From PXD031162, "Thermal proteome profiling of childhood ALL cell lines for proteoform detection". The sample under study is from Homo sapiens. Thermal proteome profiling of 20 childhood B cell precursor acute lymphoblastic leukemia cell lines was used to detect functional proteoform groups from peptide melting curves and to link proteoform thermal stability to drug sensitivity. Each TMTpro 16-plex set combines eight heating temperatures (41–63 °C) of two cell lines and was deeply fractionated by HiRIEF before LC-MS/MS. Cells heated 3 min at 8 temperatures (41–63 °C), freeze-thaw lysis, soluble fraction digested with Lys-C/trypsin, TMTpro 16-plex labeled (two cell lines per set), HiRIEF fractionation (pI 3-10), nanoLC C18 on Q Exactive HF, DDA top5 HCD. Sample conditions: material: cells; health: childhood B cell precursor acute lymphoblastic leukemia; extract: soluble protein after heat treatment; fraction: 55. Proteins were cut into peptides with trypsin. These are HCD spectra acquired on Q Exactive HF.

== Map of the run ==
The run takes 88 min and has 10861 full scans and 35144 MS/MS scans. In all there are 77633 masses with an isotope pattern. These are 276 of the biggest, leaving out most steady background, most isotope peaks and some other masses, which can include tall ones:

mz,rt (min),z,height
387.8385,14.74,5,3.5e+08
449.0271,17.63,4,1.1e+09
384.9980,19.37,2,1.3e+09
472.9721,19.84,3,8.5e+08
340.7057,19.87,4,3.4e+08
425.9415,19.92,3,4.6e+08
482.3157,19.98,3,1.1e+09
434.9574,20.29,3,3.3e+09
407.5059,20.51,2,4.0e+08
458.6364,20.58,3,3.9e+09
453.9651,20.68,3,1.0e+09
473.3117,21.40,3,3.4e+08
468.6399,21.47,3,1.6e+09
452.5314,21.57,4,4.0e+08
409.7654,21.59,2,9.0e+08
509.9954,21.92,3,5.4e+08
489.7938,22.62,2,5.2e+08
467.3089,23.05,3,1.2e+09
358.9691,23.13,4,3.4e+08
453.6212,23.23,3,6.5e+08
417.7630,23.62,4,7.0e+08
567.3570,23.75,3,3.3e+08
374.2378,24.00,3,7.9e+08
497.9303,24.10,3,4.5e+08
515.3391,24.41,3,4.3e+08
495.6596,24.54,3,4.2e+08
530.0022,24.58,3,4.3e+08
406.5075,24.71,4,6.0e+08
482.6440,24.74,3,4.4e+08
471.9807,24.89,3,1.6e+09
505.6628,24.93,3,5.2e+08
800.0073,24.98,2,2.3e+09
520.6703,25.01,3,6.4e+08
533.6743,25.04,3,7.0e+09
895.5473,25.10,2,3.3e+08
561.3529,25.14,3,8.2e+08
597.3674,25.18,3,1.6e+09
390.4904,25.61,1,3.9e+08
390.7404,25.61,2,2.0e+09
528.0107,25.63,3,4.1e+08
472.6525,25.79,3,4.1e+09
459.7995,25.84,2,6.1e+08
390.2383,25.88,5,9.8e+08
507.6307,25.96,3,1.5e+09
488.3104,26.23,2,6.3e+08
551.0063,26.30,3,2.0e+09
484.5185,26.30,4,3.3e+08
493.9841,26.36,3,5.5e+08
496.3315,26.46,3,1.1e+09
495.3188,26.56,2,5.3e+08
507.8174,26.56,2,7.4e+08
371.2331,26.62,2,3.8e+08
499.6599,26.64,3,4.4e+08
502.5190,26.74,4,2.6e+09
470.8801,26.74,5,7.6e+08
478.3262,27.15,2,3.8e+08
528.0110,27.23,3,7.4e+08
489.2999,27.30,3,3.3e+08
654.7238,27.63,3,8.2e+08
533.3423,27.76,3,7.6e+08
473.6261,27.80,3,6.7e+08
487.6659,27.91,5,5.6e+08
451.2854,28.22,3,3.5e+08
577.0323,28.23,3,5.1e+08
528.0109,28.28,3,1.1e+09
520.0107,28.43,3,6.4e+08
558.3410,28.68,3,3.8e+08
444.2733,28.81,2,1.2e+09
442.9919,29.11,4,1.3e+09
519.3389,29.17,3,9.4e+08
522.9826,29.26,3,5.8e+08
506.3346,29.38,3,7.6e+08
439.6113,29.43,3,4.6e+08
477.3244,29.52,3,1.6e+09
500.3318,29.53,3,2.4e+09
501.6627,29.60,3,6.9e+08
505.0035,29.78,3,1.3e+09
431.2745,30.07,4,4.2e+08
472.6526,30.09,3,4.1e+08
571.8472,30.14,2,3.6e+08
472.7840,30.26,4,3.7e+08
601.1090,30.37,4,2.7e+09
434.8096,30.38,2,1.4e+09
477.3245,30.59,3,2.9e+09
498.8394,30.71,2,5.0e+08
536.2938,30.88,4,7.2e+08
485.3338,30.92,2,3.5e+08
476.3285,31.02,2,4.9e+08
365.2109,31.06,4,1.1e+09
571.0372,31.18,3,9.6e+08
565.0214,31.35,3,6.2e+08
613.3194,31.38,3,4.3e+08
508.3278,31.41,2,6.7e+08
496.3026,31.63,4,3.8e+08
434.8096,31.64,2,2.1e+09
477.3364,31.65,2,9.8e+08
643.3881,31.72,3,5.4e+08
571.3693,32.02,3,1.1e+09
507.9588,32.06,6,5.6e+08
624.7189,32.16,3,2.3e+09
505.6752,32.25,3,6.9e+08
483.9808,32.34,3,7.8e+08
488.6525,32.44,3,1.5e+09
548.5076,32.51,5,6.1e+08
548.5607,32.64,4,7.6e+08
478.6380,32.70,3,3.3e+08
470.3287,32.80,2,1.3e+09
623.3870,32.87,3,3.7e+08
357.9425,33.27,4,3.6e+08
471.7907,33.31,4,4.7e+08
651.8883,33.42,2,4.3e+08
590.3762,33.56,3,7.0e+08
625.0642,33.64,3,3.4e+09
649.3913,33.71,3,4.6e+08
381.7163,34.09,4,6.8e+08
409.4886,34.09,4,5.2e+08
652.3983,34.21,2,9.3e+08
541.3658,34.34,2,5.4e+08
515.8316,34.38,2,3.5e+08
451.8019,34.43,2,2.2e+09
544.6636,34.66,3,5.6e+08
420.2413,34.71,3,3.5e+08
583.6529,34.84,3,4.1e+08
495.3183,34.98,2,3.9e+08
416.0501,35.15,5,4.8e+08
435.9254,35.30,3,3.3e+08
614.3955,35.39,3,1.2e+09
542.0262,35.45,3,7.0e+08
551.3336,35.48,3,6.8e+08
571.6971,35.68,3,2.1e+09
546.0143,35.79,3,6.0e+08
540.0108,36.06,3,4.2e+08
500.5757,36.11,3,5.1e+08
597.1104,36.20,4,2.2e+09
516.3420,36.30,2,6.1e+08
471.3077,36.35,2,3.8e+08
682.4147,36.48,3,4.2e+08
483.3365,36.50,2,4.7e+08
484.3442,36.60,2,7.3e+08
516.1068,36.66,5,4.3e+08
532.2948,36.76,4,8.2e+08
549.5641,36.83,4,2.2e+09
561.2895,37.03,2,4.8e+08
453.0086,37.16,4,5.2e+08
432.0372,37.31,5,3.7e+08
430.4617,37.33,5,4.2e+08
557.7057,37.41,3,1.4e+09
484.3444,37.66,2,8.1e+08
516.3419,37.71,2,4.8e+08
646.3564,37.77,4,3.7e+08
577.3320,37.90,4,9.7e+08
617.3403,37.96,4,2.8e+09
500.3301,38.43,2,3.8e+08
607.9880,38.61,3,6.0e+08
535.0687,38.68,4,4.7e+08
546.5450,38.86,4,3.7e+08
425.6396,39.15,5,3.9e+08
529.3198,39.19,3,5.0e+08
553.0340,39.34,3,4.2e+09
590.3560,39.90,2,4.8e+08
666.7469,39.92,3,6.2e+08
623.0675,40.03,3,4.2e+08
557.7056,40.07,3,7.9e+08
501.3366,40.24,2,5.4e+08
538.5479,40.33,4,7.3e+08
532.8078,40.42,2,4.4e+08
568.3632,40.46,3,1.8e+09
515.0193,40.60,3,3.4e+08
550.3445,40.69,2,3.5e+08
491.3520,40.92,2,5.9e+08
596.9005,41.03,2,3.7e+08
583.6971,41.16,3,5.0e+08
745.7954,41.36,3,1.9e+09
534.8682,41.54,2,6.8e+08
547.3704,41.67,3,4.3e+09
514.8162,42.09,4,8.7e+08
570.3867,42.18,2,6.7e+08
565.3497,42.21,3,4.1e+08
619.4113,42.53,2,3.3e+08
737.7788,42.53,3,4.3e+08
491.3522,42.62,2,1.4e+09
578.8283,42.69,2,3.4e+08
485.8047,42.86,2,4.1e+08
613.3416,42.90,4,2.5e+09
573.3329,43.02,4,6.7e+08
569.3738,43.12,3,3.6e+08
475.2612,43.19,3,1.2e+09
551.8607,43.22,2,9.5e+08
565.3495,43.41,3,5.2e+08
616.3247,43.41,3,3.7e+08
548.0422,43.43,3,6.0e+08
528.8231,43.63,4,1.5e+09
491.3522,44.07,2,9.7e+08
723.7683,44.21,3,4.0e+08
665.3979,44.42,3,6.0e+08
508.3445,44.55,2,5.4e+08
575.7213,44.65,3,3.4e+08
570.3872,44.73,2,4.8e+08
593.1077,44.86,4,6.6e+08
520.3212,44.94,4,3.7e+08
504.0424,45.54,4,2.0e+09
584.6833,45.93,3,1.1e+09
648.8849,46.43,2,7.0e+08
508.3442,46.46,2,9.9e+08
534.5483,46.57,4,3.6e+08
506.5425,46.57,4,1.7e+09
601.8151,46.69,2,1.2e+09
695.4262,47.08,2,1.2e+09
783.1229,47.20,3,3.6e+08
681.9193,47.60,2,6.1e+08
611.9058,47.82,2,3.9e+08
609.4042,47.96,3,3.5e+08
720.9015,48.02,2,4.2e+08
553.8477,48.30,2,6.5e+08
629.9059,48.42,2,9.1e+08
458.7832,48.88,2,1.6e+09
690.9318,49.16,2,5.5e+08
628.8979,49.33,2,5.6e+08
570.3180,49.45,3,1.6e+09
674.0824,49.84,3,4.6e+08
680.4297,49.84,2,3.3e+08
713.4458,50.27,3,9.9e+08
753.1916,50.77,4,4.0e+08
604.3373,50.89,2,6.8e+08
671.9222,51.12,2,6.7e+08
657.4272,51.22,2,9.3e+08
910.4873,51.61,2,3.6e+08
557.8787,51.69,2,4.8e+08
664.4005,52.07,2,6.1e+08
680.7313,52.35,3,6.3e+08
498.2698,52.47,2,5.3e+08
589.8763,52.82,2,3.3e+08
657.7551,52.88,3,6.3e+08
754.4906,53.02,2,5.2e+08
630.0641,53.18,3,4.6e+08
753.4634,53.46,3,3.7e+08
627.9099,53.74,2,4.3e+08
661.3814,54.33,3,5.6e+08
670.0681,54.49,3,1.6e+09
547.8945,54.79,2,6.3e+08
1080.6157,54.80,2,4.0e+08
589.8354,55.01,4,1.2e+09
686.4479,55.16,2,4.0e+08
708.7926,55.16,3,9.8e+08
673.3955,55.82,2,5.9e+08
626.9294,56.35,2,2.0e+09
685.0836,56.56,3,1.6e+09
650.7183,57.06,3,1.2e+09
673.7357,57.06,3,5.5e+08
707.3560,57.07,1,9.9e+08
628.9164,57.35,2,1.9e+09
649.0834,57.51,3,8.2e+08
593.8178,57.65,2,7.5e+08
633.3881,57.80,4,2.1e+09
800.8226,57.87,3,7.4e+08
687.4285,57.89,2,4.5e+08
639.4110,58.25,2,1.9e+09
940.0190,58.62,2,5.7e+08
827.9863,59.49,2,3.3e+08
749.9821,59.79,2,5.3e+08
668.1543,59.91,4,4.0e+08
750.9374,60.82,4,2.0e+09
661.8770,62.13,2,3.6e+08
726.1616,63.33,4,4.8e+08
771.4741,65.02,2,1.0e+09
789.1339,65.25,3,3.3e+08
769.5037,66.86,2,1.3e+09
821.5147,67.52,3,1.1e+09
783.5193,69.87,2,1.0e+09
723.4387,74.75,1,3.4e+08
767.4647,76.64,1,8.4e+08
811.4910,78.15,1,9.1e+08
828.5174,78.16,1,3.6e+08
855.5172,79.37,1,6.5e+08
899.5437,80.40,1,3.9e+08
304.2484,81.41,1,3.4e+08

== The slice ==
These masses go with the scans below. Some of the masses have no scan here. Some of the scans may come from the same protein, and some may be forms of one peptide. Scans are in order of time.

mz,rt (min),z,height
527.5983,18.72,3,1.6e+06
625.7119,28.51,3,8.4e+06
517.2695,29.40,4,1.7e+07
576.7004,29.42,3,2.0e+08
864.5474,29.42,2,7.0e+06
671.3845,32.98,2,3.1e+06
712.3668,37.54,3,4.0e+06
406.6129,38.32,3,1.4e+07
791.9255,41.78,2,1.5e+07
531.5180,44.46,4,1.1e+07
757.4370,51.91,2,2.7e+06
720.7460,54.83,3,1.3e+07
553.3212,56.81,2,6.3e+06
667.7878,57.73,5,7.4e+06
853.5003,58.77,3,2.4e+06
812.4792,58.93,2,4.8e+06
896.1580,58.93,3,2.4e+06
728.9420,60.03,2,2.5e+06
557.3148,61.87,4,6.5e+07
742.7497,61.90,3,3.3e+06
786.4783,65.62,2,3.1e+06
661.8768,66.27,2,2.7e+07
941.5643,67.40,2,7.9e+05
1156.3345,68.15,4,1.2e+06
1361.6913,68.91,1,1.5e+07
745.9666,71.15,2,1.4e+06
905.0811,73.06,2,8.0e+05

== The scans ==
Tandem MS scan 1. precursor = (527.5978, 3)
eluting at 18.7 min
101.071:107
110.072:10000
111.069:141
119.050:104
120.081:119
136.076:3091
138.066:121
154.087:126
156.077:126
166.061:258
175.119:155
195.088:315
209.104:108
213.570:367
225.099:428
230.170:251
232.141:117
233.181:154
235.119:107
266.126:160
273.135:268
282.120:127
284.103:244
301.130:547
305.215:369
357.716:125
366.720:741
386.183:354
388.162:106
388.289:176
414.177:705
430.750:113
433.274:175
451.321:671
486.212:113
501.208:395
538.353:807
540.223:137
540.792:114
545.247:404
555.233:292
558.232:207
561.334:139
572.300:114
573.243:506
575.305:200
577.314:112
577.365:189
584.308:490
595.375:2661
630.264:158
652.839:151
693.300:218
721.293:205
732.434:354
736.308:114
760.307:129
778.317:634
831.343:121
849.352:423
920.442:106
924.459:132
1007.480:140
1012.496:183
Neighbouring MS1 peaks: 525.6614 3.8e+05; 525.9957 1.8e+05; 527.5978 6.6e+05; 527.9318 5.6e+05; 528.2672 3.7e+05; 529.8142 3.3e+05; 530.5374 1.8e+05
Sequence: [Acetyl]-AYHSGYGAHGSK[TMTpro]
Confidence in the match: near certain
Could also be: nothing close
Annotated peaks: {"110.072": "Imm-H", "136.076": "Imm-Y", "195.088": "int HG", "209.104": "int AH", "225.099": "int HS", "266.126": "int GAH", "273.135": "int YH-CO", "282.120": "int HSG", "301.130": "int YH", "305.215": "tag ion", "357.716": "y4-H2O^2+", "366.720": "y4^2+", "386.183": "a3", "388.162": "int YHS", "414.177": "b3", "430.750": "y6^2+", "451.321": "y1", "501.208": "b4", "538.353": "y2", "540.223": "b5-H2O", "540.792": "y8^2+", "558.232": "b5", "575.305": "y9-H2O^2+", "577.365": "y3-H2O", "584.308": "y9^2+", "595.375": "y3", "652.839": "y10^2+", "693.300": "a6", "721.293": "b6", "732.434": "y4", "760.307": "b7-H2O", "778.317": "b7", "831.343": "b8-H2O", "849.352": "b8"}

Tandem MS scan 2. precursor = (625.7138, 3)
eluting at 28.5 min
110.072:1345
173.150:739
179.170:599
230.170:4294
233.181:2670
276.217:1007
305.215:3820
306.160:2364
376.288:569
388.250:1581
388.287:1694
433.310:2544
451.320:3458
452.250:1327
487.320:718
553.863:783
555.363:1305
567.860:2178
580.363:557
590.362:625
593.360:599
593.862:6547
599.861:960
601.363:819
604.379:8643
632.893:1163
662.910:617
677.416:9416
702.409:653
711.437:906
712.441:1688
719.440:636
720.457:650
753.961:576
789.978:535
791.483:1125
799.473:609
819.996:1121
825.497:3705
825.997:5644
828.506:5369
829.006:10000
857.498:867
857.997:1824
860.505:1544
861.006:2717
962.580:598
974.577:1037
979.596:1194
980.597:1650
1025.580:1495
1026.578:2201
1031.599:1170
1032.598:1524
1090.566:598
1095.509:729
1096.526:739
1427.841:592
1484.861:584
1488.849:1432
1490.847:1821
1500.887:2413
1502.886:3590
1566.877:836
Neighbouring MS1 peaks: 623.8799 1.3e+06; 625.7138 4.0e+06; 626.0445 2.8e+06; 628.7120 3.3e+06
Sequence: [TMTpro]-M[Oxidation]VNTK[TMTpro]PEK[TMTpro]
Confidence in the match: near certain
Could also be: nothing close
Annotated peaks: {"305.215": "tag ion", "433.310": "y1-H2O", "451.320": "y1", "452.250": "b1", "487.320": "b2-CH4SO", "555.363": "y4^2+", "580.363": "y2", "599.861": "b5^2+", "601.363": "b3-CH4SO", "604.379": "parent-CH4SO^3+", "662.910": "y6^2+", "677.416": "y3", "702.409": "b4-CH4SO", "712.441": "y7^2+"}

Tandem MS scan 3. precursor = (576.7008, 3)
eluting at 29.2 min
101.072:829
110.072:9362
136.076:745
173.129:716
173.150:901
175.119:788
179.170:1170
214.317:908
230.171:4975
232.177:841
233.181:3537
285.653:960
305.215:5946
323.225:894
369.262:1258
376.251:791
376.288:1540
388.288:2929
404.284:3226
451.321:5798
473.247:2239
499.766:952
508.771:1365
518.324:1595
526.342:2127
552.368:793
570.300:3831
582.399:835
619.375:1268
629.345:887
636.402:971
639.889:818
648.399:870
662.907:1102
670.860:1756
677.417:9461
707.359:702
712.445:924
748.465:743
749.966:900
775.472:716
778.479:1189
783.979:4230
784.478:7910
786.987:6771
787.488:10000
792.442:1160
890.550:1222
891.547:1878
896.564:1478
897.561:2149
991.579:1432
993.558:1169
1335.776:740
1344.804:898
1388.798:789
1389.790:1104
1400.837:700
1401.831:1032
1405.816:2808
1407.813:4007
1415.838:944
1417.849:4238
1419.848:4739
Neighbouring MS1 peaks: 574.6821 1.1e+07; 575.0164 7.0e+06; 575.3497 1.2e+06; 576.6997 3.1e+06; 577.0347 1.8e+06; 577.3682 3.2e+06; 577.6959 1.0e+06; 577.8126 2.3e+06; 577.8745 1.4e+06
Against scan 2, the neutral mass is about 147.04 Da lighter. Recurring here: that scan's y1, y3 and y6^2+. Shifted by that mass, divided by the ion's charge: scan 2's b5^2+ to 526.342 (b4^2+ here).
Sequence: [TMTpro]-VNTK[TMTpro]PEK[TMTpro]
Confidence in the match: very likely
Could also be: nothing close
Annotated peaks: {"305.215": "tag ion", "376.288": "a1", "404.284": "b1", "451.321": "y1", "518.324": "b2", "526.342": "b4^2+", "619.375": "b3", "662.907": "y6^2+", "677.417": "y3"}

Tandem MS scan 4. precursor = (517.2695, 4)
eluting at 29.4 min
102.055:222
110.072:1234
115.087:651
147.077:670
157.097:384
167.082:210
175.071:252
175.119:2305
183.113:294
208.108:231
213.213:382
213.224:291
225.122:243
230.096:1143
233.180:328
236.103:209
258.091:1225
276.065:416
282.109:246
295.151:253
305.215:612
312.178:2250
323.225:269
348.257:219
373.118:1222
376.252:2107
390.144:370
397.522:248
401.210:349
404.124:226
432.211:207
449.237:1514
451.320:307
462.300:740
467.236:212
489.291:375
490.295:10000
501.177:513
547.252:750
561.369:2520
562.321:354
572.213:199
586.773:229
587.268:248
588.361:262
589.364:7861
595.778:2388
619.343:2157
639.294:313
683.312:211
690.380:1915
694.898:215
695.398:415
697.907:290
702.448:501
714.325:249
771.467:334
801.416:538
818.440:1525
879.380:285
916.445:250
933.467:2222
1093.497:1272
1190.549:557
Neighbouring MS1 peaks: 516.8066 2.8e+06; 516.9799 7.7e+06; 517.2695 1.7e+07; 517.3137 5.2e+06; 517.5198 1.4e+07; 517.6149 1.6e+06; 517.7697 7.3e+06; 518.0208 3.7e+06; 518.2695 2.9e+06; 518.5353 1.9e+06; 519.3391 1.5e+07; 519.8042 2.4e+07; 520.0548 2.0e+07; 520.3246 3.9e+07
Sequence: [TMTpro]-ANVLSSPC[Carbamidomethyl]DQAGLHHR
Confidence in the match: near certain
Could also be: nothing close
Annotated peaks: {"110.072": "Imm-H", "147.077": "int SS-CO", "175.071": "int SS", "175.119": "y1", "225.122": "y3^2+", "230.096": "int PC[Carbamidomethyl]-CO", "258.091": "int PC[Carbamidomethyl]", "276.065": "int C[Carbamidomethyl]D", "295.151": "y2-NH3", "305.215": "tag ion", "312.178": "y2", "348.257": "a1", "373.118": "int PC[Carbamidomethyl]D", "376.252": "b1", "397.522": "y10^3+", "401.210": "y7-NH3^2+", "404.124": "int C[Carbamidomethyl]DQ", "432.211": "y3-NH3", "449.237": "y3", "462.300": "a2", "467.236": "y8^2+", "490.295": "b2", "501.177": "int PC[Carbamidomethyl]DQ", "547.252": "y9^2+", "561.369": "a3", "562.321": "y4", "572.213": "int PC[Carbamidomethyl]DQA", "586.773": "y10-H2O^2+", "587.268": "y10-NH3^2+", "589.364": "b3", "595.778": "y10^2+", "619.343": "y5", "639.294": "y11^2+", "690.380": "y6", "702.448": "b4", "771.467": "b5-H2O", "801.416": "y7-NH3", "818.440": "y7", "916.445": "y8-NH3", "933.467": "y8", "1093.497": "y9", "1190.549": "y10"}

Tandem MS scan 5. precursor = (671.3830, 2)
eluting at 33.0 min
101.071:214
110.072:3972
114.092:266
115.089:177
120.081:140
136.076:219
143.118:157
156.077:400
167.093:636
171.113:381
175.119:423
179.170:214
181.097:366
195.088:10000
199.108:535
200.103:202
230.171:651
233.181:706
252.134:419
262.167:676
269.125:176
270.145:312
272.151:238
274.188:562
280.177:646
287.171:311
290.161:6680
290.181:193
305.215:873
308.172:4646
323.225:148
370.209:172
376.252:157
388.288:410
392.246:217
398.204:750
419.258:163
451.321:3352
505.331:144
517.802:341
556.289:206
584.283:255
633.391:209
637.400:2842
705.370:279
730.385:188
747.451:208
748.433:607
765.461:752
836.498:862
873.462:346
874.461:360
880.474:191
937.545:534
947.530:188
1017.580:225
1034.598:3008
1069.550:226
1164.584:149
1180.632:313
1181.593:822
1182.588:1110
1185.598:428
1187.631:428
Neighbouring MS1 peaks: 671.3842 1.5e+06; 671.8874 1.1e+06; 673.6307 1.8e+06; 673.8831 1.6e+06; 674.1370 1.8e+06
Sequence: HGIPTAQWK[TMTpro]
Confidence in the match: near certain
Could also be: nothing close
Annotated peaks: {"101.071": "Imm-Q", "110.072": "Imm-H", "143.118": "int GI-CO", "167.093": "a2", "171.113": "int GI", "181.097": "int PT-H2O", "195.088": "b2", "199.108": "int PT", "200.103": "int AQ", "252.134": "int PTA-H2O", "270.145": "int PTA", "280.177": "a3", "290.161": "b3-H2O", "305.215": "tag ion", "308.172": "b3", "398.204": "int PTAQ", "451.321": "y1", "517.802": "y6^2+", "584.283": "int PTAQW", "637.400": "y2", "705.370": "b7", "747.451": "y3-H2O", "748.433": "y3-NH3", "765.461": "y3", "836.498": "y4", "937.545": "y5", "1017.580": "y6-NH3", "1034.598": "y6"}

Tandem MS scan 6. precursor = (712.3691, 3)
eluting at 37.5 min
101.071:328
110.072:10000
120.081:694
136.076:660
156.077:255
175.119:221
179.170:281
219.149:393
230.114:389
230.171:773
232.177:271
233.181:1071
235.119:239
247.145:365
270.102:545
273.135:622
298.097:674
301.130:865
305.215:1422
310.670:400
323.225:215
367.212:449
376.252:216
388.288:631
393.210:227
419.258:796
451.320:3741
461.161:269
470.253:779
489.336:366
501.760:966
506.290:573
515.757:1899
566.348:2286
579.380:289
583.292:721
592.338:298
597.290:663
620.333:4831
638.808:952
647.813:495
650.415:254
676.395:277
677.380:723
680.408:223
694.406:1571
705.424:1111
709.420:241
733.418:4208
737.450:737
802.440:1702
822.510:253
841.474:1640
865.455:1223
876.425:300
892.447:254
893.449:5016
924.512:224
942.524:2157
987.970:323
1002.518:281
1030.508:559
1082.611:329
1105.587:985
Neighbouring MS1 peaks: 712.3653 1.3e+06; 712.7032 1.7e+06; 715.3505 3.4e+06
Sequence: [TMTpro]-NSNIC[Carbamidomethyl]HYTFQDK[TMTpro]
Confidence in the match: near certain
Could also be: nothing close
Annotated peaks: {"101.071": "Imm-Q", "110.072": "Imm-H", "120.081": "Imm-F", "136.076": "Imm-Y", "270.102": "int C[Carbamidomethyl]H-CO", "273.135": "int HY-CO", "298.097": "int C[Carbamidomethyl]H", "301.130": "int HY", "305.215": "tag ion", "419.258": "b1", "451.320": "y1", "461.161": "int C[Carbamidomethyl]HY", "506.290": "b2", "515.757": "b6^2+", "566.348": "y2", "592.338": "a3", "597.290": "b7^2+", "620.333": "b3", "638.808": "b8-H2O^2+", "647.813": "b8^2+", "676.395": "y3-H2O", "677.380": "y3-NH3", "694.406": "y3", "705.424": "a4", "733.418": "b4", "841.474": "y4", "865.455": "a5", "876.425": "b5-NH3", "893.449": "b5", "924.512": "y5-H2O", "942.524": "y5", "1002.518": "a6", "1030.508": "b6", "1105.587": "y6"}

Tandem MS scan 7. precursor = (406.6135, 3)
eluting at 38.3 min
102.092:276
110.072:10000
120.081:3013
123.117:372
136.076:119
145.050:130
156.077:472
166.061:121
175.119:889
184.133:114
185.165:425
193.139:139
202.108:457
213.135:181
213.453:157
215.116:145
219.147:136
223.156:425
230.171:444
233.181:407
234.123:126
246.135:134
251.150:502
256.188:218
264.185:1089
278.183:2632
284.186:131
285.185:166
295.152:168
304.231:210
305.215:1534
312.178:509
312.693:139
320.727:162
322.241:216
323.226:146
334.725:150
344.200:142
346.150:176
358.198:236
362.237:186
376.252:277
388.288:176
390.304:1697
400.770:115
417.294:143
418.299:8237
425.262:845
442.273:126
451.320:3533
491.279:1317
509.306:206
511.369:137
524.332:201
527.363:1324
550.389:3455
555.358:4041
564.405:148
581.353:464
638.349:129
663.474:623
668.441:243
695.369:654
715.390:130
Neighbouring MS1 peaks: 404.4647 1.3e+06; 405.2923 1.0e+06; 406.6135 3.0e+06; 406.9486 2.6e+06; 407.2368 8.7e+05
Sequence: no reliable match

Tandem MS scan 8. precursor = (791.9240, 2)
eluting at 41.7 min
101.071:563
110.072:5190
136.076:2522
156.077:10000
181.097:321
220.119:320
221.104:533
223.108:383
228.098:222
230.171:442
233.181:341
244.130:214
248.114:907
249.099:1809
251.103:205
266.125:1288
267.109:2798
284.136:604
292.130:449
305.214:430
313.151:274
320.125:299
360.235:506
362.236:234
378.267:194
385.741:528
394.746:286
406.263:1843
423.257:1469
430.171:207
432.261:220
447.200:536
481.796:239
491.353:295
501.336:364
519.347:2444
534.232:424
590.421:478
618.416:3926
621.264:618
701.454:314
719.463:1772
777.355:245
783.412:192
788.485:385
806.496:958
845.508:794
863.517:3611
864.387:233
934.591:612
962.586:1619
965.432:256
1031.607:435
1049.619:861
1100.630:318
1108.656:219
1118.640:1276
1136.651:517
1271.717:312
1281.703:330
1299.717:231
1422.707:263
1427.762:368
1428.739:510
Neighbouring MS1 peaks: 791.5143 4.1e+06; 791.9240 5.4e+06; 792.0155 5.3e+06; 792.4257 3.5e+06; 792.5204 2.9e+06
Sequence: [TMTpro]-TLVTSGVSSYQH
Confidence in the match: near certain
Could also be: nothing close
Annotated peaks: {"101.071": "Imm-Q", "110.072": "Imm-H", "136.076": "Imm-Y", "156.077": "y1", "223.108": "int SY-CO", "244.130": "int SGV", "251.103": "int SY", "266.125": "y2-H2O", "267.109": "y2-NH3", "284.136": "y2", "292.130": "int YQ", "305.214": "tag ion", "378.267": "a1", "406.263": "b1", "430.171": "y3-NH3", "447.200": "y3", "491.353": "a2", "501.336": "b2-H2O", "519.347": "b2", "534.232": "y4", "590.421": "a3", "618.416": "b3", "621.264": "y5", "701.454": "b4-H2O", "719.463": "b4", "777.355": "y7", "783.412": "parent-NH3^2+", "788.485": "b5-H2O", "806.496": "b5", "845.508": "b6-H2O", "863.517": "b6", "864.387": "y8", "934.591": "a7", "962.586": "b7", "965.432": "y9", "1031.607": "b8-H2O", "1049.619": "b8", "1108.656": "a9", "1118.640": "b9-H2O", "1136.651": "b9", "1271.717": "a10", "1281.703": "b10-H2O", "1299.717": "b10", "1427.762": "b11"}

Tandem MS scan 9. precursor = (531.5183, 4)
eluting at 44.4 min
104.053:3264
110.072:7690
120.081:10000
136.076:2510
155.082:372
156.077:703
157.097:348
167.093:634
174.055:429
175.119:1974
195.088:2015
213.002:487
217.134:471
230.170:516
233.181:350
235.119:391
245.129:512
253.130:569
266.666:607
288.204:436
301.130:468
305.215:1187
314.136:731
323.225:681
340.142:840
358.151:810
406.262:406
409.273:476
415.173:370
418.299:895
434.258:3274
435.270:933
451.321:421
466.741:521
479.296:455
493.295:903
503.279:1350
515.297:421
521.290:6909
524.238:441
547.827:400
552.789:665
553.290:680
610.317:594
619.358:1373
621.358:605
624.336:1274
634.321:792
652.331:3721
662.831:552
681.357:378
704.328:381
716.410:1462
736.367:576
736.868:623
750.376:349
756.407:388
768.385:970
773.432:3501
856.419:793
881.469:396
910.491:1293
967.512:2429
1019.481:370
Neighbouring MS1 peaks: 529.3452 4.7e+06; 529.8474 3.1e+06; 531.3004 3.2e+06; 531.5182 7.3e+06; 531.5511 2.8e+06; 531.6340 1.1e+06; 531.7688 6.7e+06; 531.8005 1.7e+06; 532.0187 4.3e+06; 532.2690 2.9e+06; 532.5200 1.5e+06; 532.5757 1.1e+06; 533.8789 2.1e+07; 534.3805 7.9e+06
Sequence: [TMTpro]-ESMFGYHGHGPSPFLR
Confidence in the match: near certain
Could also be: nothing close
Annotated peaks: {"104.053": "Imm-M", "110.072": "Imm-H", "120.081": "Imm-F", "136.076": "Imm-Y", "155.082": "int GP", "167.093": "int HG-CO", "175.119": "y1", "195.088": "int HG", "217.134": "int PF-CO", "245.129": "int PF", "266.666": "y4^2+", "288.204": "y2", "301.130": "int YH", "305.215": "tag ion", "358.151": "int GYH", "406.262": "a1", "415.173": "int GYHG", "434.258": "b1", "435.270": "y3", "493.295": "a2", "503.279": "b2-H2O", "515.297": "y4-NH3", "521.290": "b2", "552.789": "y10^2+", "553.290": "y10^2+ isotope", "619.358": "y5", "624.336": "a3", "634.321": "y11^2+", "652.331": "b3", "662.831": "y12^2+", "704.328": "b10^2+", "716.410": "y6", "736.367": "y13^2+", "736.868": "y13^2+ isotope", "756.407": "y7-NH3", "773.432": "y7", "856.419": "b5", "910.491": "y8", "967.512": "y9", "1019.481": "b6"}

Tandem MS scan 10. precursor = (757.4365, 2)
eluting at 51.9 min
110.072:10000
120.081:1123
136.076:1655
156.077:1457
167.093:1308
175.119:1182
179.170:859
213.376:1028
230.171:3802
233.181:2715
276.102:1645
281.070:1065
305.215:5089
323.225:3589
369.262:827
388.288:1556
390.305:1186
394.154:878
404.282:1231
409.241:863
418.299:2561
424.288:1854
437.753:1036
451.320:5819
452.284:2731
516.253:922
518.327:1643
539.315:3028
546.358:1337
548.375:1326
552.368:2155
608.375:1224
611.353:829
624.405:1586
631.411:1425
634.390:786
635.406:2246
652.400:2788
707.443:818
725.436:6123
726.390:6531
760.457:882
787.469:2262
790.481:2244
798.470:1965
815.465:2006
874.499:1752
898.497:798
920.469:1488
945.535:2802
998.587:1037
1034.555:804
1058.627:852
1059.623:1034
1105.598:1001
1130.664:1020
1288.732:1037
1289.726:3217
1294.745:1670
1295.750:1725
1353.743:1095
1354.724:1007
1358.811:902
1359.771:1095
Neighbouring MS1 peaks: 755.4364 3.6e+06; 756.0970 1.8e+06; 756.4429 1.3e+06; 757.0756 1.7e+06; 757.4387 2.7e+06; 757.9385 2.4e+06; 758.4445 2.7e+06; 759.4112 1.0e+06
Sequence: [TMTpro]-FSIYM[Oxidation]TK[TMTpro]
Confidence in the match: near certain
Could also be: nothing close
Annotated peaks: {"120.081": "Imm-F", "136.076": "Imm-Y", "305.215": "tag ion", "424.288": "a1", "451.320": "y1", "452.284": "b1", "539.315": "b2", "552.368": "y2", "624.405": "a3", "634.390": "b3-H2O", "635.406": "y3-CH4SO", "652.400": "b3", "725.436": "parent-CH4SO^2+", "787.469": "a4", "798.470": "y4-CH4SO", "815.465": "b4", "898.497": "b5-CH4SO", "998.587": "y6-CH4SO"}

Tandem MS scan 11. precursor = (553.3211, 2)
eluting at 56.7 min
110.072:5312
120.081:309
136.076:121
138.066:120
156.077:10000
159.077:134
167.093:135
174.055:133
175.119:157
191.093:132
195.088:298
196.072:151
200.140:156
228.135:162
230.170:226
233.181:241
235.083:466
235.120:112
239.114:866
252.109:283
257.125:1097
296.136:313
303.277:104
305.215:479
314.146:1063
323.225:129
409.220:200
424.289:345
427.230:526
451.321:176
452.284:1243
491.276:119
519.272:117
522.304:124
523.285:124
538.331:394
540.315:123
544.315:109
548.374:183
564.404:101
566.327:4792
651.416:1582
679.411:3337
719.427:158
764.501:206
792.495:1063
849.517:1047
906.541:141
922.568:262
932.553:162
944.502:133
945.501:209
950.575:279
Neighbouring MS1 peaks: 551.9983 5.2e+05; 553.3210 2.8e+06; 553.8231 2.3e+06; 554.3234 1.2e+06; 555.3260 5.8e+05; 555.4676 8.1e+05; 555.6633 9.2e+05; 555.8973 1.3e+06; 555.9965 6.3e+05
Sequence: [TMTpro]-FNILGTH
Confidence in the match: near certain
Could also be: nothing close
Annotated peaks: {"110.072": "Imm-H", "120.081": "Imm-F", "138.066": "y1-H2O", "156.077": "y1", "159.077": "int GT", "200.140": "int NI-CO", "228.135": "int NI", "239.114": "y2-H2O", "257.125": "y2", "296.136": "y3-H2O", "305.215": "tag ion", "314.146": "y3", "409.220": "y4-H2O", "424.289": "a1", "427.230": "y4", "452.284": "b1", "522.304": "y5-H2O", "538.331": "a2", "540.315": "y5", "544.315": "parent-H2O^2+", "566.327": "b2", "651.416": "a3", "679.411": "b3", "764.501": "a4", "792.495": "b4", "849.517": "b5", "932.553": "b6-H2O"}

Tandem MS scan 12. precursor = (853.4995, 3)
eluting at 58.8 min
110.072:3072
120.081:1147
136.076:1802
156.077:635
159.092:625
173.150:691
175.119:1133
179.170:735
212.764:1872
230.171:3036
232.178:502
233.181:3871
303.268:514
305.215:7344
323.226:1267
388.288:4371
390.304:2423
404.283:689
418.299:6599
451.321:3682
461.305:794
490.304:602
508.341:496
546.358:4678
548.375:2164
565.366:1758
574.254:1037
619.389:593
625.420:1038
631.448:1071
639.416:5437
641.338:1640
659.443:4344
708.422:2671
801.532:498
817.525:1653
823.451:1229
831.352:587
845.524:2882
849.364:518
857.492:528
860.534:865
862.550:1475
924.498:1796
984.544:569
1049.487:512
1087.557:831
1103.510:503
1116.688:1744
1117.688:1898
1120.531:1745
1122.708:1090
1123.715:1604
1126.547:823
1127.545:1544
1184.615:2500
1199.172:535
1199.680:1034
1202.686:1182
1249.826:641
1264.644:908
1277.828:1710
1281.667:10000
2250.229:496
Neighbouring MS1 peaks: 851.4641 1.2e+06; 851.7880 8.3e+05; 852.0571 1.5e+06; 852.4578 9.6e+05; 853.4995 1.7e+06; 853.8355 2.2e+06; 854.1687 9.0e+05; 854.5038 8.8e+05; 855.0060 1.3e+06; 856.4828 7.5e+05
Sequence: [TMTpro]-IQLWK[TMTpro]PPYTDE[Methyl]NK[TMTpro]
Confidence in the match: very likely
Could also be: nothing close
Annotated peaks: {"136.076": "Imm-Y", "159.092": "Imm-W", "305.215": "tag ion", "390.304": "a1", "418.299": "b1", "451.321": "y1", "546.358": "b2", "565.366": "y2", "574.254": "int PPYTD", "619.389": "int WK[TMTpro]", "631.448": "a3", "639.416": "b5^2+", "641.338": "y8^2+", "659.443": "b3", "708.422": "y3", "817.525": "a4", "823.451": "y4", "845.524": "b4", "857.492": "y9^2+", "860.534": "int QLWK[TMTpro]", "924.498": "y5", "1087.557": "y6", "1184.615": "y7", "1249.826": "a5", "1264.644": "y8-NH3", "1277.828": "b5", "1281.667": "y8"}

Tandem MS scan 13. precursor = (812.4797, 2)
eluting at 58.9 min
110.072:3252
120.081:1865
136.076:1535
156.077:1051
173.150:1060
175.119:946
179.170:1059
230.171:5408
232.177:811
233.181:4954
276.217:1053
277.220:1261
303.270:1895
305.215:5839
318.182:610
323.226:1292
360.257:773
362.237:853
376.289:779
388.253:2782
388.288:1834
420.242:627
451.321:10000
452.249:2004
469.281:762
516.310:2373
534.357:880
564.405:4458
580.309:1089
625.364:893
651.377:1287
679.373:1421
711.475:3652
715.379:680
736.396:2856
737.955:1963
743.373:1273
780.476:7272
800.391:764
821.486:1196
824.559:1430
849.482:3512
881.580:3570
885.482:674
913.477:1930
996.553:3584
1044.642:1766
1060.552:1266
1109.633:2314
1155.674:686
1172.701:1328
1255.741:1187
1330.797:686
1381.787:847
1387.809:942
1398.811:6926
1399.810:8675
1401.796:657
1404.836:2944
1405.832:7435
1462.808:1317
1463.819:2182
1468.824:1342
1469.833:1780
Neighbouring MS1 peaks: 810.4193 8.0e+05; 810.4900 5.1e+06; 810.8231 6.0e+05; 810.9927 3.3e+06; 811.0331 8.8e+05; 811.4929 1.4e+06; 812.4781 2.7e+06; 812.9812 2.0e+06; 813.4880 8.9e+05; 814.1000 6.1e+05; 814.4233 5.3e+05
Sequence: [TMTpro]-M[Oxidation]QYGLFLK[TMTpro]
Confidence in the match: near certain
Could also be: nothing close
Annotated peaks: {"120.081": "Imm-F", "136.076": "Imm-Y", "305.215": "tag ion", "318.182": "int GLF", "451.321": "y1", "452.249": "b1", "516.310": "b2-CH4SO", "564.405": "y2", "580.309": "b2", "679.373": "b3-CH4SO", "711.475": "y3", "715.379": "a3", "736.396": "b4-CH4SO", "743.373": "b3", "780.476": "parent-CH4SO^2+", "800.391": "b4", "824.559": "y4", "849.482": "b5-CH4SO", "881.580": "y5", "885.482": "a5", "913.477": "b5", "996.553": "b6-CH4SO", "1044.642": "y6", "1060.552": "b6", "1109.633": "b7-CH4SO", "1155.674": "y7-NH3", "1172.701": "y7"}

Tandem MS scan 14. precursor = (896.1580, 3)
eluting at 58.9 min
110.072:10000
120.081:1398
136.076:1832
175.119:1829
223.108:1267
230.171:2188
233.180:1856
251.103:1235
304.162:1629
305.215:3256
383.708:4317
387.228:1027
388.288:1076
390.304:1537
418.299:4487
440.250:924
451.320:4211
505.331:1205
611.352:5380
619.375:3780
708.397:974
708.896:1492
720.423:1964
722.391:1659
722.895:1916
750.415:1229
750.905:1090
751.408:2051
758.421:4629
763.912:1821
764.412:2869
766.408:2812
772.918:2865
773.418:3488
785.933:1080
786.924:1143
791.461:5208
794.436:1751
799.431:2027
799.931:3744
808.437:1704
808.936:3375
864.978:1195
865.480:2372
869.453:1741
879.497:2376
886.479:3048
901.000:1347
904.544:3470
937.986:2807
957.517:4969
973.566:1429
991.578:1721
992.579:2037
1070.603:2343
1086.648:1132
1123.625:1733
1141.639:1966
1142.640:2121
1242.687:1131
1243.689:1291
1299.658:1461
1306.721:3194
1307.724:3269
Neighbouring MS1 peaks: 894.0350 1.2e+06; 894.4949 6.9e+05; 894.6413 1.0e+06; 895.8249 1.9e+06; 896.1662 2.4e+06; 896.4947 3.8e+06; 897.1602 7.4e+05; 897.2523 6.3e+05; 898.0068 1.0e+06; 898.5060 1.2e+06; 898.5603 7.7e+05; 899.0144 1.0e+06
Sequence: [TMTpro]-ISNTAISISDHTALAQFC[Carbamidomethyl]K[TMTpro] picked at isotope +1
Confidence in the match: near certain
Could also be: nothing close
Annotated peaks: {"110.072": "Imm-H", "120.081": "Imm-F", "305.215": "tag ion", "390.304": "a1", "418.299": "b1", "451.320": "y1", "505.331": "b2", "611.352": "y2", "619.375": "b3", "720.423": "b4", "722.391": "b11^2+", "722.895": "b11^2+ isotope", "758.421": "y3", "763.912": "b12-H2O^2+", "764.412": "b12-H2O^2+ isotope", "772.918": "b12^2+", "773.418": "b12^2+ isotope", "791.461": "b5", "799.431": "b13-H2O^2+", "799.931": "b13-H2O^2+ isotope", "808.437": "b13^2+", "808.936": "b13^2+ isotope", "864.978": "b14^2+", "865.480": "b14^2+ isotope", "869.453": "y4-NH3", "886.479": "y4", "904.544": "b6", "957.517": "y5", "973.566": "b7-H2O", "991.578": "b7", "992.579": "b7 isotope", "1070.603": "y6", "1086.648": "b8-H2O", "1141.639": "y7", "1142.640": "y7 isotope", "1242.687": "y8", "1243.689": "y8 isotope", "1306.721": "b10", "1307.724": "b10 isotope"}

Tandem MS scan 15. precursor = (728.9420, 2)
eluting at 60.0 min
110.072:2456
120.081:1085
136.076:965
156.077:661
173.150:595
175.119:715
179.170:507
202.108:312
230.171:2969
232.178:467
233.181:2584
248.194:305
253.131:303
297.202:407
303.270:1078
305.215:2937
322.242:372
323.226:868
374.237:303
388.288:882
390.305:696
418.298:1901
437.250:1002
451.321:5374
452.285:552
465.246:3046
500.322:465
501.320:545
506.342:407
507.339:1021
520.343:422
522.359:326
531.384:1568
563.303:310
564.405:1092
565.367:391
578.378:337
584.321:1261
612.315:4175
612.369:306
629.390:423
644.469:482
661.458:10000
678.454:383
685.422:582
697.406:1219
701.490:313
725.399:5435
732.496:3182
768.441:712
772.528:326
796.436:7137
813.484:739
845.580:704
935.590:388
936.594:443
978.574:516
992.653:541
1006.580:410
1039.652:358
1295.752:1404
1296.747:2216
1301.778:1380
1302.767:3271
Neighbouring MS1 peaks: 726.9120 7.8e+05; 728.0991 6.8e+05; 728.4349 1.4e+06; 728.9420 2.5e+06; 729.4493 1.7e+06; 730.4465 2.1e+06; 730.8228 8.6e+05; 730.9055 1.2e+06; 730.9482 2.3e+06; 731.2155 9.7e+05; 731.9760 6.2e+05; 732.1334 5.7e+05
Sequence: [TMTpro]-C[Carbamidomethyl]FLAPLK[TMTpro]
Confidence in the match: very likely
Could also be: nothing close
Annotated peaks: {"120.081": "Imm-F", "305.215": "tag ion", "437.250": "a1", "451.321": "y1", "465.246": "b1", "564.405": "y2", "584.321": "a2", "612.315": "b2", "661.458": "y3", "697.406": "a3", "725.399": "b3", "732.496": "y4", "768.441": "a4", "796.436": "b4", "845.580": "y5", "978.574": "a6", "992.653": "y6", "1006.580": "b6"}

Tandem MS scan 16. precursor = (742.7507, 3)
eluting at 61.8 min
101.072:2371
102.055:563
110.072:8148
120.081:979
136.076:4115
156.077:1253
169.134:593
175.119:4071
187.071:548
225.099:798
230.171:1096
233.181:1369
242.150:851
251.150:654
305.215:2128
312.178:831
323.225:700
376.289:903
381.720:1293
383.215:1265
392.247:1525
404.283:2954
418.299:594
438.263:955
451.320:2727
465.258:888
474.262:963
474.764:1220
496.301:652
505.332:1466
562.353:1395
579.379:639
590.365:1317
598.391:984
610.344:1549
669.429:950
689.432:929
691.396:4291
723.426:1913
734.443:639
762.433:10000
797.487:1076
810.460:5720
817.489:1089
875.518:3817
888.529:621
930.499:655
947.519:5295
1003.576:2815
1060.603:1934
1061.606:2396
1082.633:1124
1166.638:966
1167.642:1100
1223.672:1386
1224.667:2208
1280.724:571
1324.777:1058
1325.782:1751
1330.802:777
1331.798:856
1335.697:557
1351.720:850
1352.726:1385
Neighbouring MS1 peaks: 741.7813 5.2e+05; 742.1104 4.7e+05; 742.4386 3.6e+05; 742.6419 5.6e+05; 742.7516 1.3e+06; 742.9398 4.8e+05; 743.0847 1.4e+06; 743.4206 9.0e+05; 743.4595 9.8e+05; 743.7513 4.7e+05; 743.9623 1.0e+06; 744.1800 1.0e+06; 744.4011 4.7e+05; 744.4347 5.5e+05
Sequence: [TMTpro]-SIGEAIQYLHSINIAHR
Confidence in the match: near certain
Could also be: nothing close
Annotated peaks: {"101.072": "Imm-Q", "102.055": "Imm-E", "110.072": "Imm-H", "136.076": "Imm-Y", "175.119": "y1", "187.071": "int GE", "225.099": "int HS", "242.150": "int IQ", "251.150": "int LH", "305.215": "tag ion", "312.178": "y2", "383.215": "y3", "392.247": "b1", "465.258": "y8-H2O^2+", "474.262": "y8^2+", "496.301": "y4", "505.332": "b2", "562.353": "b3", "610.344": "y5", "691.396": "b4", "723.426": "y6", "734.443": "a5", "762.433": "b5", "810.460": "y7", "875.518": "b6", "930.499": "y8-NH3", "947.519": "y8", "1003.576": "b7", "1060.603": "y9", "1061.606": "y9 isotope", "1166.638": "b8", "1167.642": "b8 isotope", "1223.672": "y10", "1351.720": "y11", "1352.726": "y11 isotope"}

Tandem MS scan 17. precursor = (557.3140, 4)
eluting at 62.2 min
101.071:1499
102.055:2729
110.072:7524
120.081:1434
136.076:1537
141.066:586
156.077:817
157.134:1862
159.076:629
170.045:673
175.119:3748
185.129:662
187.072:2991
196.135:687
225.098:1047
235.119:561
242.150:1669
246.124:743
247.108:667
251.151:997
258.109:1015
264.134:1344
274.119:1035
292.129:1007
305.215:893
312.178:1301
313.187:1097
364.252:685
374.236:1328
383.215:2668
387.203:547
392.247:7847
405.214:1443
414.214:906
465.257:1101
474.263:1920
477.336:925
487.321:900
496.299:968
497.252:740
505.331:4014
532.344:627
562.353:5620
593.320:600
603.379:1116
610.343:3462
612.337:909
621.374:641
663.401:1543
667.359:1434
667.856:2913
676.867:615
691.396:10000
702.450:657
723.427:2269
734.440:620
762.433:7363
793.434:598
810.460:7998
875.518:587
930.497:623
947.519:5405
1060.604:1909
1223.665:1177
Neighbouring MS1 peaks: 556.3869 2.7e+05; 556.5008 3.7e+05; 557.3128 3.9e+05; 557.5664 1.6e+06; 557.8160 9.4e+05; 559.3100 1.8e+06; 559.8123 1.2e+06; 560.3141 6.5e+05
Same neutral mass as scan 16, at another charge and at about the same time. Recurring here: that scan's y4, y5, y6, y7, y8, y8^2+, y9 and y10.
Sequence: [TMTpro]-SIGEAIQYLHSINIAHR
Confidence in the match: near certain
Could also be: nothing close
Annotated peaks: {"101.071": "Imm-Q", "102.055": "Imm-E", "110.072": "Imm-H", "136.076": "Imm-Y", "157.134": "int AI-CO", "159.076": "int GE-CO", "175.119": "y1", "185.129": "int AI", "187.072": "int GE", "225.098": "int HS", "242.150": "int IQ", "251.151": "int LH", "258.109": "int GEA", "264.134": "int QY-CO", "292.129": "int QY", "305.215": "tag ion", "312.178": "y2", "313.187": "int AIQ", "364.252": "a1", "383.215": "y3", "392.247": "b1", "405.214": "int IQY", "414.214": "int YLH", "465.257": "y8-H2O^2+", "474.263": "y8^2+", "477.336": "a2", "487.321": "b2-H2O", "496.299": "y4", "505.331": "b2", "562.353": "b3", "593.320": "y5-NH3", "610.343": "y5", "612.337": "y10^2+", "663.401": "a4", "667.359": "y11-H2O^2+", "667.856": "y11-NH3^2+", "691.396": "b4", "723.427": "y6", "734.440": "a5", "762.433": "b5", "793.434": "y7-NH3", "810.460": "y7", "875.518": "b6", "930.497": "y8-NH3", "947.519": "y8", "1060.604": "y9", "1223.665": "y10"}

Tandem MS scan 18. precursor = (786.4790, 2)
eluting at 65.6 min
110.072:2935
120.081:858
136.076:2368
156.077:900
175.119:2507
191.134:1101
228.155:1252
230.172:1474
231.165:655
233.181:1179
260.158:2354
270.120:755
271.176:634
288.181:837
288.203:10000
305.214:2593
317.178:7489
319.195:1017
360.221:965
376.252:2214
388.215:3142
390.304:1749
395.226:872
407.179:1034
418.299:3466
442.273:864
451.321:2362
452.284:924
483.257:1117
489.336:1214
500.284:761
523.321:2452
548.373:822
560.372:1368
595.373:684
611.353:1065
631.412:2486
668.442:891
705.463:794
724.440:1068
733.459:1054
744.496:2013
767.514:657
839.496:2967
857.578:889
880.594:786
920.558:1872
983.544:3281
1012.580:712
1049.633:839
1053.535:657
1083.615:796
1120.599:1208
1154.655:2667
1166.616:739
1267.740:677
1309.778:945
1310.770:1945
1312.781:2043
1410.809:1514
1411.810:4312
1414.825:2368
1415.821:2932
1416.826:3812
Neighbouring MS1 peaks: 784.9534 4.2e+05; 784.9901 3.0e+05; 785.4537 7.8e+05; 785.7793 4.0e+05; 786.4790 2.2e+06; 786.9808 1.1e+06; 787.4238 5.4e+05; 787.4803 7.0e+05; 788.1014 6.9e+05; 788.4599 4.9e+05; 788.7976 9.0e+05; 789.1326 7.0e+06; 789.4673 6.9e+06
Sequence: [TMTpro]-IAAAILNTPDLR
Confidence in the match: near certain
Could also be: nothing close
Annotated peaks: {"175.119": "y1", "271.176": "y2-NH3", "288.203": "y2", "305.214": "tag ion", "390.304": "a1", "418.299": "b1", "483.257": "y4-NH3", "489.336": "b2", "500.284": "y4", "560.372": "b3", "631.412": "b4", "744.496": "b5", "857.578": "b6", "1012.580": "y9", "1083.615": "y10", "1154.655": "y11"}

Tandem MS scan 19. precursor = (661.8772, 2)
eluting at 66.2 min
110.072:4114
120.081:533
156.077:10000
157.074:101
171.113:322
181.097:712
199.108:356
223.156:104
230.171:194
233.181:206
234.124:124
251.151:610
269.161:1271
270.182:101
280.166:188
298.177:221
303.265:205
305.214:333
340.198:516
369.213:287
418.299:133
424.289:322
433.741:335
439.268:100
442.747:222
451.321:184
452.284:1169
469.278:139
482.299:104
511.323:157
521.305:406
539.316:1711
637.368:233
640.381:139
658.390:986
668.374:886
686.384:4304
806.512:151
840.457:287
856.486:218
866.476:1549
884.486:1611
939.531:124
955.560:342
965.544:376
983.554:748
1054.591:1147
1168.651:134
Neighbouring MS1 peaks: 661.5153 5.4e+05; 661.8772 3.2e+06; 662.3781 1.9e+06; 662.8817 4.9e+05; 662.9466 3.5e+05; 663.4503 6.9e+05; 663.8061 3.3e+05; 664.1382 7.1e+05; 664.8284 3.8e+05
Sequence: [TMTpro]-FSFPTVALH
Confidence in the match: near certain
Could also be: nothing close
Annotated peaks: {"110.072": "Imm-H", "120.081": "Imm-F", "156.077": "y1", "171.113": "int VA", "181.097": "int PT-H2O", "199.108": "int PT", "251.151": "y2-H2O", "269.161": "y2", "280.166": "int PTV-H2O", "298.177": "int PTV", "305.214": "tag ion", "340.198": "y3", "369.213": "int PTVA", "424.289": "a1", "439.268": "y4", "452.284": "b1", "482.299": "int PTVAL", "511.323": "a2", "521.305": "b2-H2O", "539.316": "b2", "637.368": "y6", "658.390": "a3", "668.374": "b3-H2O", "686.384": "b3", "856.486": "a5", "866.476": "b5-H2O", "884.486": "b5", "955.560": "a6", "965.544": "b6-H2O", "983.554": "b6", "1054.591": "b7"}

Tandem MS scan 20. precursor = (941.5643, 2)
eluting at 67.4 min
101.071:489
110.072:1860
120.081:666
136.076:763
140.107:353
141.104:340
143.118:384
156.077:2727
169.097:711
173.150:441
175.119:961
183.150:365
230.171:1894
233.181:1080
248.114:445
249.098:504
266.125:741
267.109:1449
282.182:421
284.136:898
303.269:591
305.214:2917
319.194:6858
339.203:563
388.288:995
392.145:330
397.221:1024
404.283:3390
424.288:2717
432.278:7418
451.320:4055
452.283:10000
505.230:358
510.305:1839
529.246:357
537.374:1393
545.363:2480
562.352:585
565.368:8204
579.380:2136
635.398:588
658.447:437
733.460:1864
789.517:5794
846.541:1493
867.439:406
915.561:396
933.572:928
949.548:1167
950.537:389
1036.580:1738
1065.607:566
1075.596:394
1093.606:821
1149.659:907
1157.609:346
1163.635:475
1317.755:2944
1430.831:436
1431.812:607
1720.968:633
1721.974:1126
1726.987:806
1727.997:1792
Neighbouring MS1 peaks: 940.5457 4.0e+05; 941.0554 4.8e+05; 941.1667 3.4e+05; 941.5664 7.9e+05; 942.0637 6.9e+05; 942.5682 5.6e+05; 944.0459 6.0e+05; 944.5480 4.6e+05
Sequence: [TMTpro]-FLPALSC[Carbamidomethyl]PLQK[TMTpro]
Confidence in the match: near certain
Could also be: nothing close
Annotated peaks: {"101.071": "Imm-Q", "120.081": "Imm-F", "141.104": "int PA-CO", "169.097": "int PA", "282.182": "int LPA", "305.214": "tag ion", "339.203": "int PLQ", "424.288": "a1", "451.320": "y1", "452.283": "b1", "529.246": "int PALSC[Carbamidomethyl]", "537.374": "a2", "562.352": "y2-NH3", "565.368": "b2", "579.380": "y2", "733.460": "b4", "789.517": "y4", "846.541": "b5", "915.561": "b6-H2O", "933.572": "b6", "949.548": "y5", "1036.580": "y6", "1065.607": "a7", "1075.596": "b7-H2O", "1093.606": "b7", "1149.659": "y7", "1317.755": "y9", "1430.831": "y10", "1431.812": "b10"}

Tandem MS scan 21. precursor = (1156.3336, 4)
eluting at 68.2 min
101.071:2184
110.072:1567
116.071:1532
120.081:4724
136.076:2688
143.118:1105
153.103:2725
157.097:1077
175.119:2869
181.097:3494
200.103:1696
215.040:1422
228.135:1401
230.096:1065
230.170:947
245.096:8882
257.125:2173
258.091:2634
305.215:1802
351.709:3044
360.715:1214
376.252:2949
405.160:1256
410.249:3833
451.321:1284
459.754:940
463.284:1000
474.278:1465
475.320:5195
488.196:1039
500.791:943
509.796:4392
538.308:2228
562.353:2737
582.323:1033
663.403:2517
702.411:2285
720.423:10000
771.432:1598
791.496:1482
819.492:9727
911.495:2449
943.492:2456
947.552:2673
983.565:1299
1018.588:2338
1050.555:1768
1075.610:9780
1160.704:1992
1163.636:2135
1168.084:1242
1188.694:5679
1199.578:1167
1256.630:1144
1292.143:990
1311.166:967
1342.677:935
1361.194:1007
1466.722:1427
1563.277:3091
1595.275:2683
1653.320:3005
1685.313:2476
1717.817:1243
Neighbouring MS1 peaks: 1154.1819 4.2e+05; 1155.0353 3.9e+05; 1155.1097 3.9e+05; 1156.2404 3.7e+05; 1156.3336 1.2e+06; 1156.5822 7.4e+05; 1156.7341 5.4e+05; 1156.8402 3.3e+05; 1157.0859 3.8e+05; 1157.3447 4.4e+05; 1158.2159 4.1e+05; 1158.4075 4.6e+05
Sequence: no reliable match

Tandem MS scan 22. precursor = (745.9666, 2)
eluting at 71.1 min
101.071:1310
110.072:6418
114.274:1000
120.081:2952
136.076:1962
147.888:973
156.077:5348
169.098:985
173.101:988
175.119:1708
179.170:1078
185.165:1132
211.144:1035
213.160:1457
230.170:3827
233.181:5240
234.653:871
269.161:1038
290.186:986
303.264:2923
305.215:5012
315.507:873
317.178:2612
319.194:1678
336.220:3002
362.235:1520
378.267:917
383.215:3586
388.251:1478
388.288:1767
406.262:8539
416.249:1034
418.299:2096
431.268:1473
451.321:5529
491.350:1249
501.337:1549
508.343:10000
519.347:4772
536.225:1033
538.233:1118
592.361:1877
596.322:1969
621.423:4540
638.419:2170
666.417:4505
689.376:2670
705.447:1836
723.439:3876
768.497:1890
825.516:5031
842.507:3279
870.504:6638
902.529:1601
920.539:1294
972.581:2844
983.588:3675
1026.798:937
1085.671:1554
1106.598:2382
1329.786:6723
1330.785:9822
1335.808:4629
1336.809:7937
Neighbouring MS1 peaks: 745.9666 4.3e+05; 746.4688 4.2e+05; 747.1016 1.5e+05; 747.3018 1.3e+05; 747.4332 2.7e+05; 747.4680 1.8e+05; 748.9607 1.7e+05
Sequence: [TMTpro]-TLFGFLGK[TMTpro]
Confidence in the match: near certain
Could also be: nothing close
Annotated peaks: {"120.081": "Imm-F", "305.215": "tag ion", "378.267": "a1", "406.262": "b1", "451.321": "y1", "491.350": "a2", "501.337": "b2-H2O", "508.343": "y2", "519.347": "b2", "621.423": "y3", "638.419": "a3", "666.417": "b3", "723.439": "b4", "768.497": "y4", "825.516": "y5", "842.507": "a5", "870.504": "b5", "972.581": "y6", "983.588": "b6", "1085.671": "y7"}

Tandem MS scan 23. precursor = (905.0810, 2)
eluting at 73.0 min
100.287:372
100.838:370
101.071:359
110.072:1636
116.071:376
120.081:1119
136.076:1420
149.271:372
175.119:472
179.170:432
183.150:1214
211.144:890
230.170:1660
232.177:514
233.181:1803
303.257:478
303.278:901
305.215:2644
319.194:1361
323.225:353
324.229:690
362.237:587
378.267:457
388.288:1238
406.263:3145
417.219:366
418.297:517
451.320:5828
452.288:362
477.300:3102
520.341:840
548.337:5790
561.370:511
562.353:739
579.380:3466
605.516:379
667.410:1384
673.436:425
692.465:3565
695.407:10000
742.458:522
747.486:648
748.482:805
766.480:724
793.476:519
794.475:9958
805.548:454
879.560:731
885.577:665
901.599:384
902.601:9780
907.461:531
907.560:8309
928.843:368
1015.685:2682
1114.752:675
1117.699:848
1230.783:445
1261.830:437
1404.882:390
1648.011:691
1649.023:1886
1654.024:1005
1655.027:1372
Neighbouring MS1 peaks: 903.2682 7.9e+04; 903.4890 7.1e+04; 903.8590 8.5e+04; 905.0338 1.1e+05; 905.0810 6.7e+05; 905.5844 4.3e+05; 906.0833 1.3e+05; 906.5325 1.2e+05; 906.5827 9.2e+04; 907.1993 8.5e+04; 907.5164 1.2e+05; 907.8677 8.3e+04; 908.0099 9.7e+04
Sequence: [TMTpro]-TAAFVLPILQK[TMTpro]
Confidence in the match: near certain
Could also be: nothing close
Annotated peaks: {"101.071": "Imm-Q", "120.081": "Imm-F", "183.150": "int LP-CO", "211.144": "int LP", "305.215": "tag ion", "324.229": "int LPI", "378.267": "a1", "406.263": "b1", "451.320": "y1", "452.288": "int PILQ", "477.300": "b2", "520.341": "a3", "548.337": "b3", "561.370": "y2-H2O", "562.353": "y2-NH3", "579.380": "y2", "667.410": "a4", "692.465": "y3", "695.407": "b4", "766.480": "a5", "794.475": "b5", "805.548": "y4", "879.560": "a6", "885.577": "y5-NH3", "902.601": "y5", "907.560": "b6", "1015.685": "y6", "1114.752": "y7", "1117.699": "b8", "1230.783": "b9", "1261.830": "y8"}

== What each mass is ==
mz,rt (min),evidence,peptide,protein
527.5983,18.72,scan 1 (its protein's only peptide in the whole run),[Acetyl]-AYHSGYGAHGSK[TMTpro],YIF1A (rests on one peptide)
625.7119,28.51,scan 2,[TMTpro]-M[Oxidation]VNTK[TMTpro]PEK[TMTpro],CDC37
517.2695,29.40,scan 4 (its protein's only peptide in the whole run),[TMTpro]-ANVLSSPC[Carbamidomethyl]DQAGLHHR,FAM53B (rests on one peptide)
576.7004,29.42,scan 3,[TMTpro]-VNTK[TMTpro]PEK[TMTpro],CDC37
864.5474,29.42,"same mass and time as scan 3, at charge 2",[TMTpro]-VNTK[TMTpro]PEK[TMTpro],CDC37
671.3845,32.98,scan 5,HGIPTAQWK[TMTpro],GART
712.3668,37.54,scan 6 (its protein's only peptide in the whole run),[TMTpro]-NSNIC[Carbamidomethyl]HYTFQDK[TMTpro],TIFA (rests on one peptide)
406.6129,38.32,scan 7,not assigned,-
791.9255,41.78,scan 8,[TMTpro]-TLVTSGVSSYQH,XPOT
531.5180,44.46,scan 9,[TMTpro]-ESMFGYHGHGPSPFLR,POLD1
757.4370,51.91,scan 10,[TMTpro]-FSIYM[Oxidation]TK[TMTpro],GOT2
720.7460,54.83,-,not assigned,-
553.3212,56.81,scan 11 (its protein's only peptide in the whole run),[TMTpro]-FNILGTH,STAT1 (rests on one peptide)
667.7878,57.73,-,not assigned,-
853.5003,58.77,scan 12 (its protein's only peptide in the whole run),[TMTpro]-IQLWK[TMTpro]PPYTDE[Methyl]NK[TMTpro],NUB1 (rests on one peptide)
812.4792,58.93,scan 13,[TMTpro]-M[Oxidation]QYGLFLK[TMTpro],PRIM2
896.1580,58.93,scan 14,[TMTpro]-ISNTAISISDHTALAQFC[Carbamidomethyl]K[TMTpro] picked at isotope +1,GART
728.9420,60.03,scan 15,[TMTpro]-C[Carbamidomethyl]FLAPLK[TMTpro],XPOT
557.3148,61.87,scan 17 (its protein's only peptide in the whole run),[TMTpro]-SIGEAIQYLHSINIAHR,MAPKAPK2 (rests on one peptide)
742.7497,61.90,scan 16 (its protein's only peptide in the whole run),[TMTpro]-SIGEAIQYLHSINIAHR,MAPKAPK2 (rests on one peptide)
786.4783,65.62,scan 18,[TMTpro]-IAAAILNTPDLR,GOT2
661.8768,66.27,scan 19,[TMTpro]-FSFPTVALH,DDX49
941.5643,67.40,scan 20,[TMTpro]-FLPALSC[Carbamidomethyl]PLQK[TMTpro],XPOT
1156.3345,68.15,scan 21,not assigned,-
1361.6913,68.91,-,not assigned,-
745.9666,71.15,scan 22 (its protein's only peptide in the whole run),[TMTpro]-TLFGFLGK[TMTpro],SRSF11 (rests on one peptide)
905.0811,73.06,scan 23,[TMTpro]-TAAFVLPILQK[TMTpro],DDX49

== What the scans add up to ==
- Scans 2 and 3: 2 peptides of Hsp90 co-chaperone Cdc37 (CDC37, Q16543). These scans cover residues 128-135 of its 378 residues.
- Scans 5 and 14: 2 peptides of Trifunctional purine biosynthetic protein adenosine-3 (GART, P22102). These scans cover residues 45-63 and 117-125 of its 1010 residues.
- Scans 8, 15 and 20: 3 peptides of Exportin-T (XPOT, O43592). These scans cover residues 484-495, 687-697 and 877-883 of its 962 residues.
- Scans 10 and 18: 2 peptides of Aspartate aminotransferase, mitochondrial (GOT2, P00505). These scans cover residues 326-337 and 398-404 of its 430 residues.
- Scans 19 and 23: 2 peptides of Probable ATP-dependent RNA helicase DDX49 (DDX49, Q9Y6V7). These scans cover residues 53-63 and 271-279 of its 483 residues.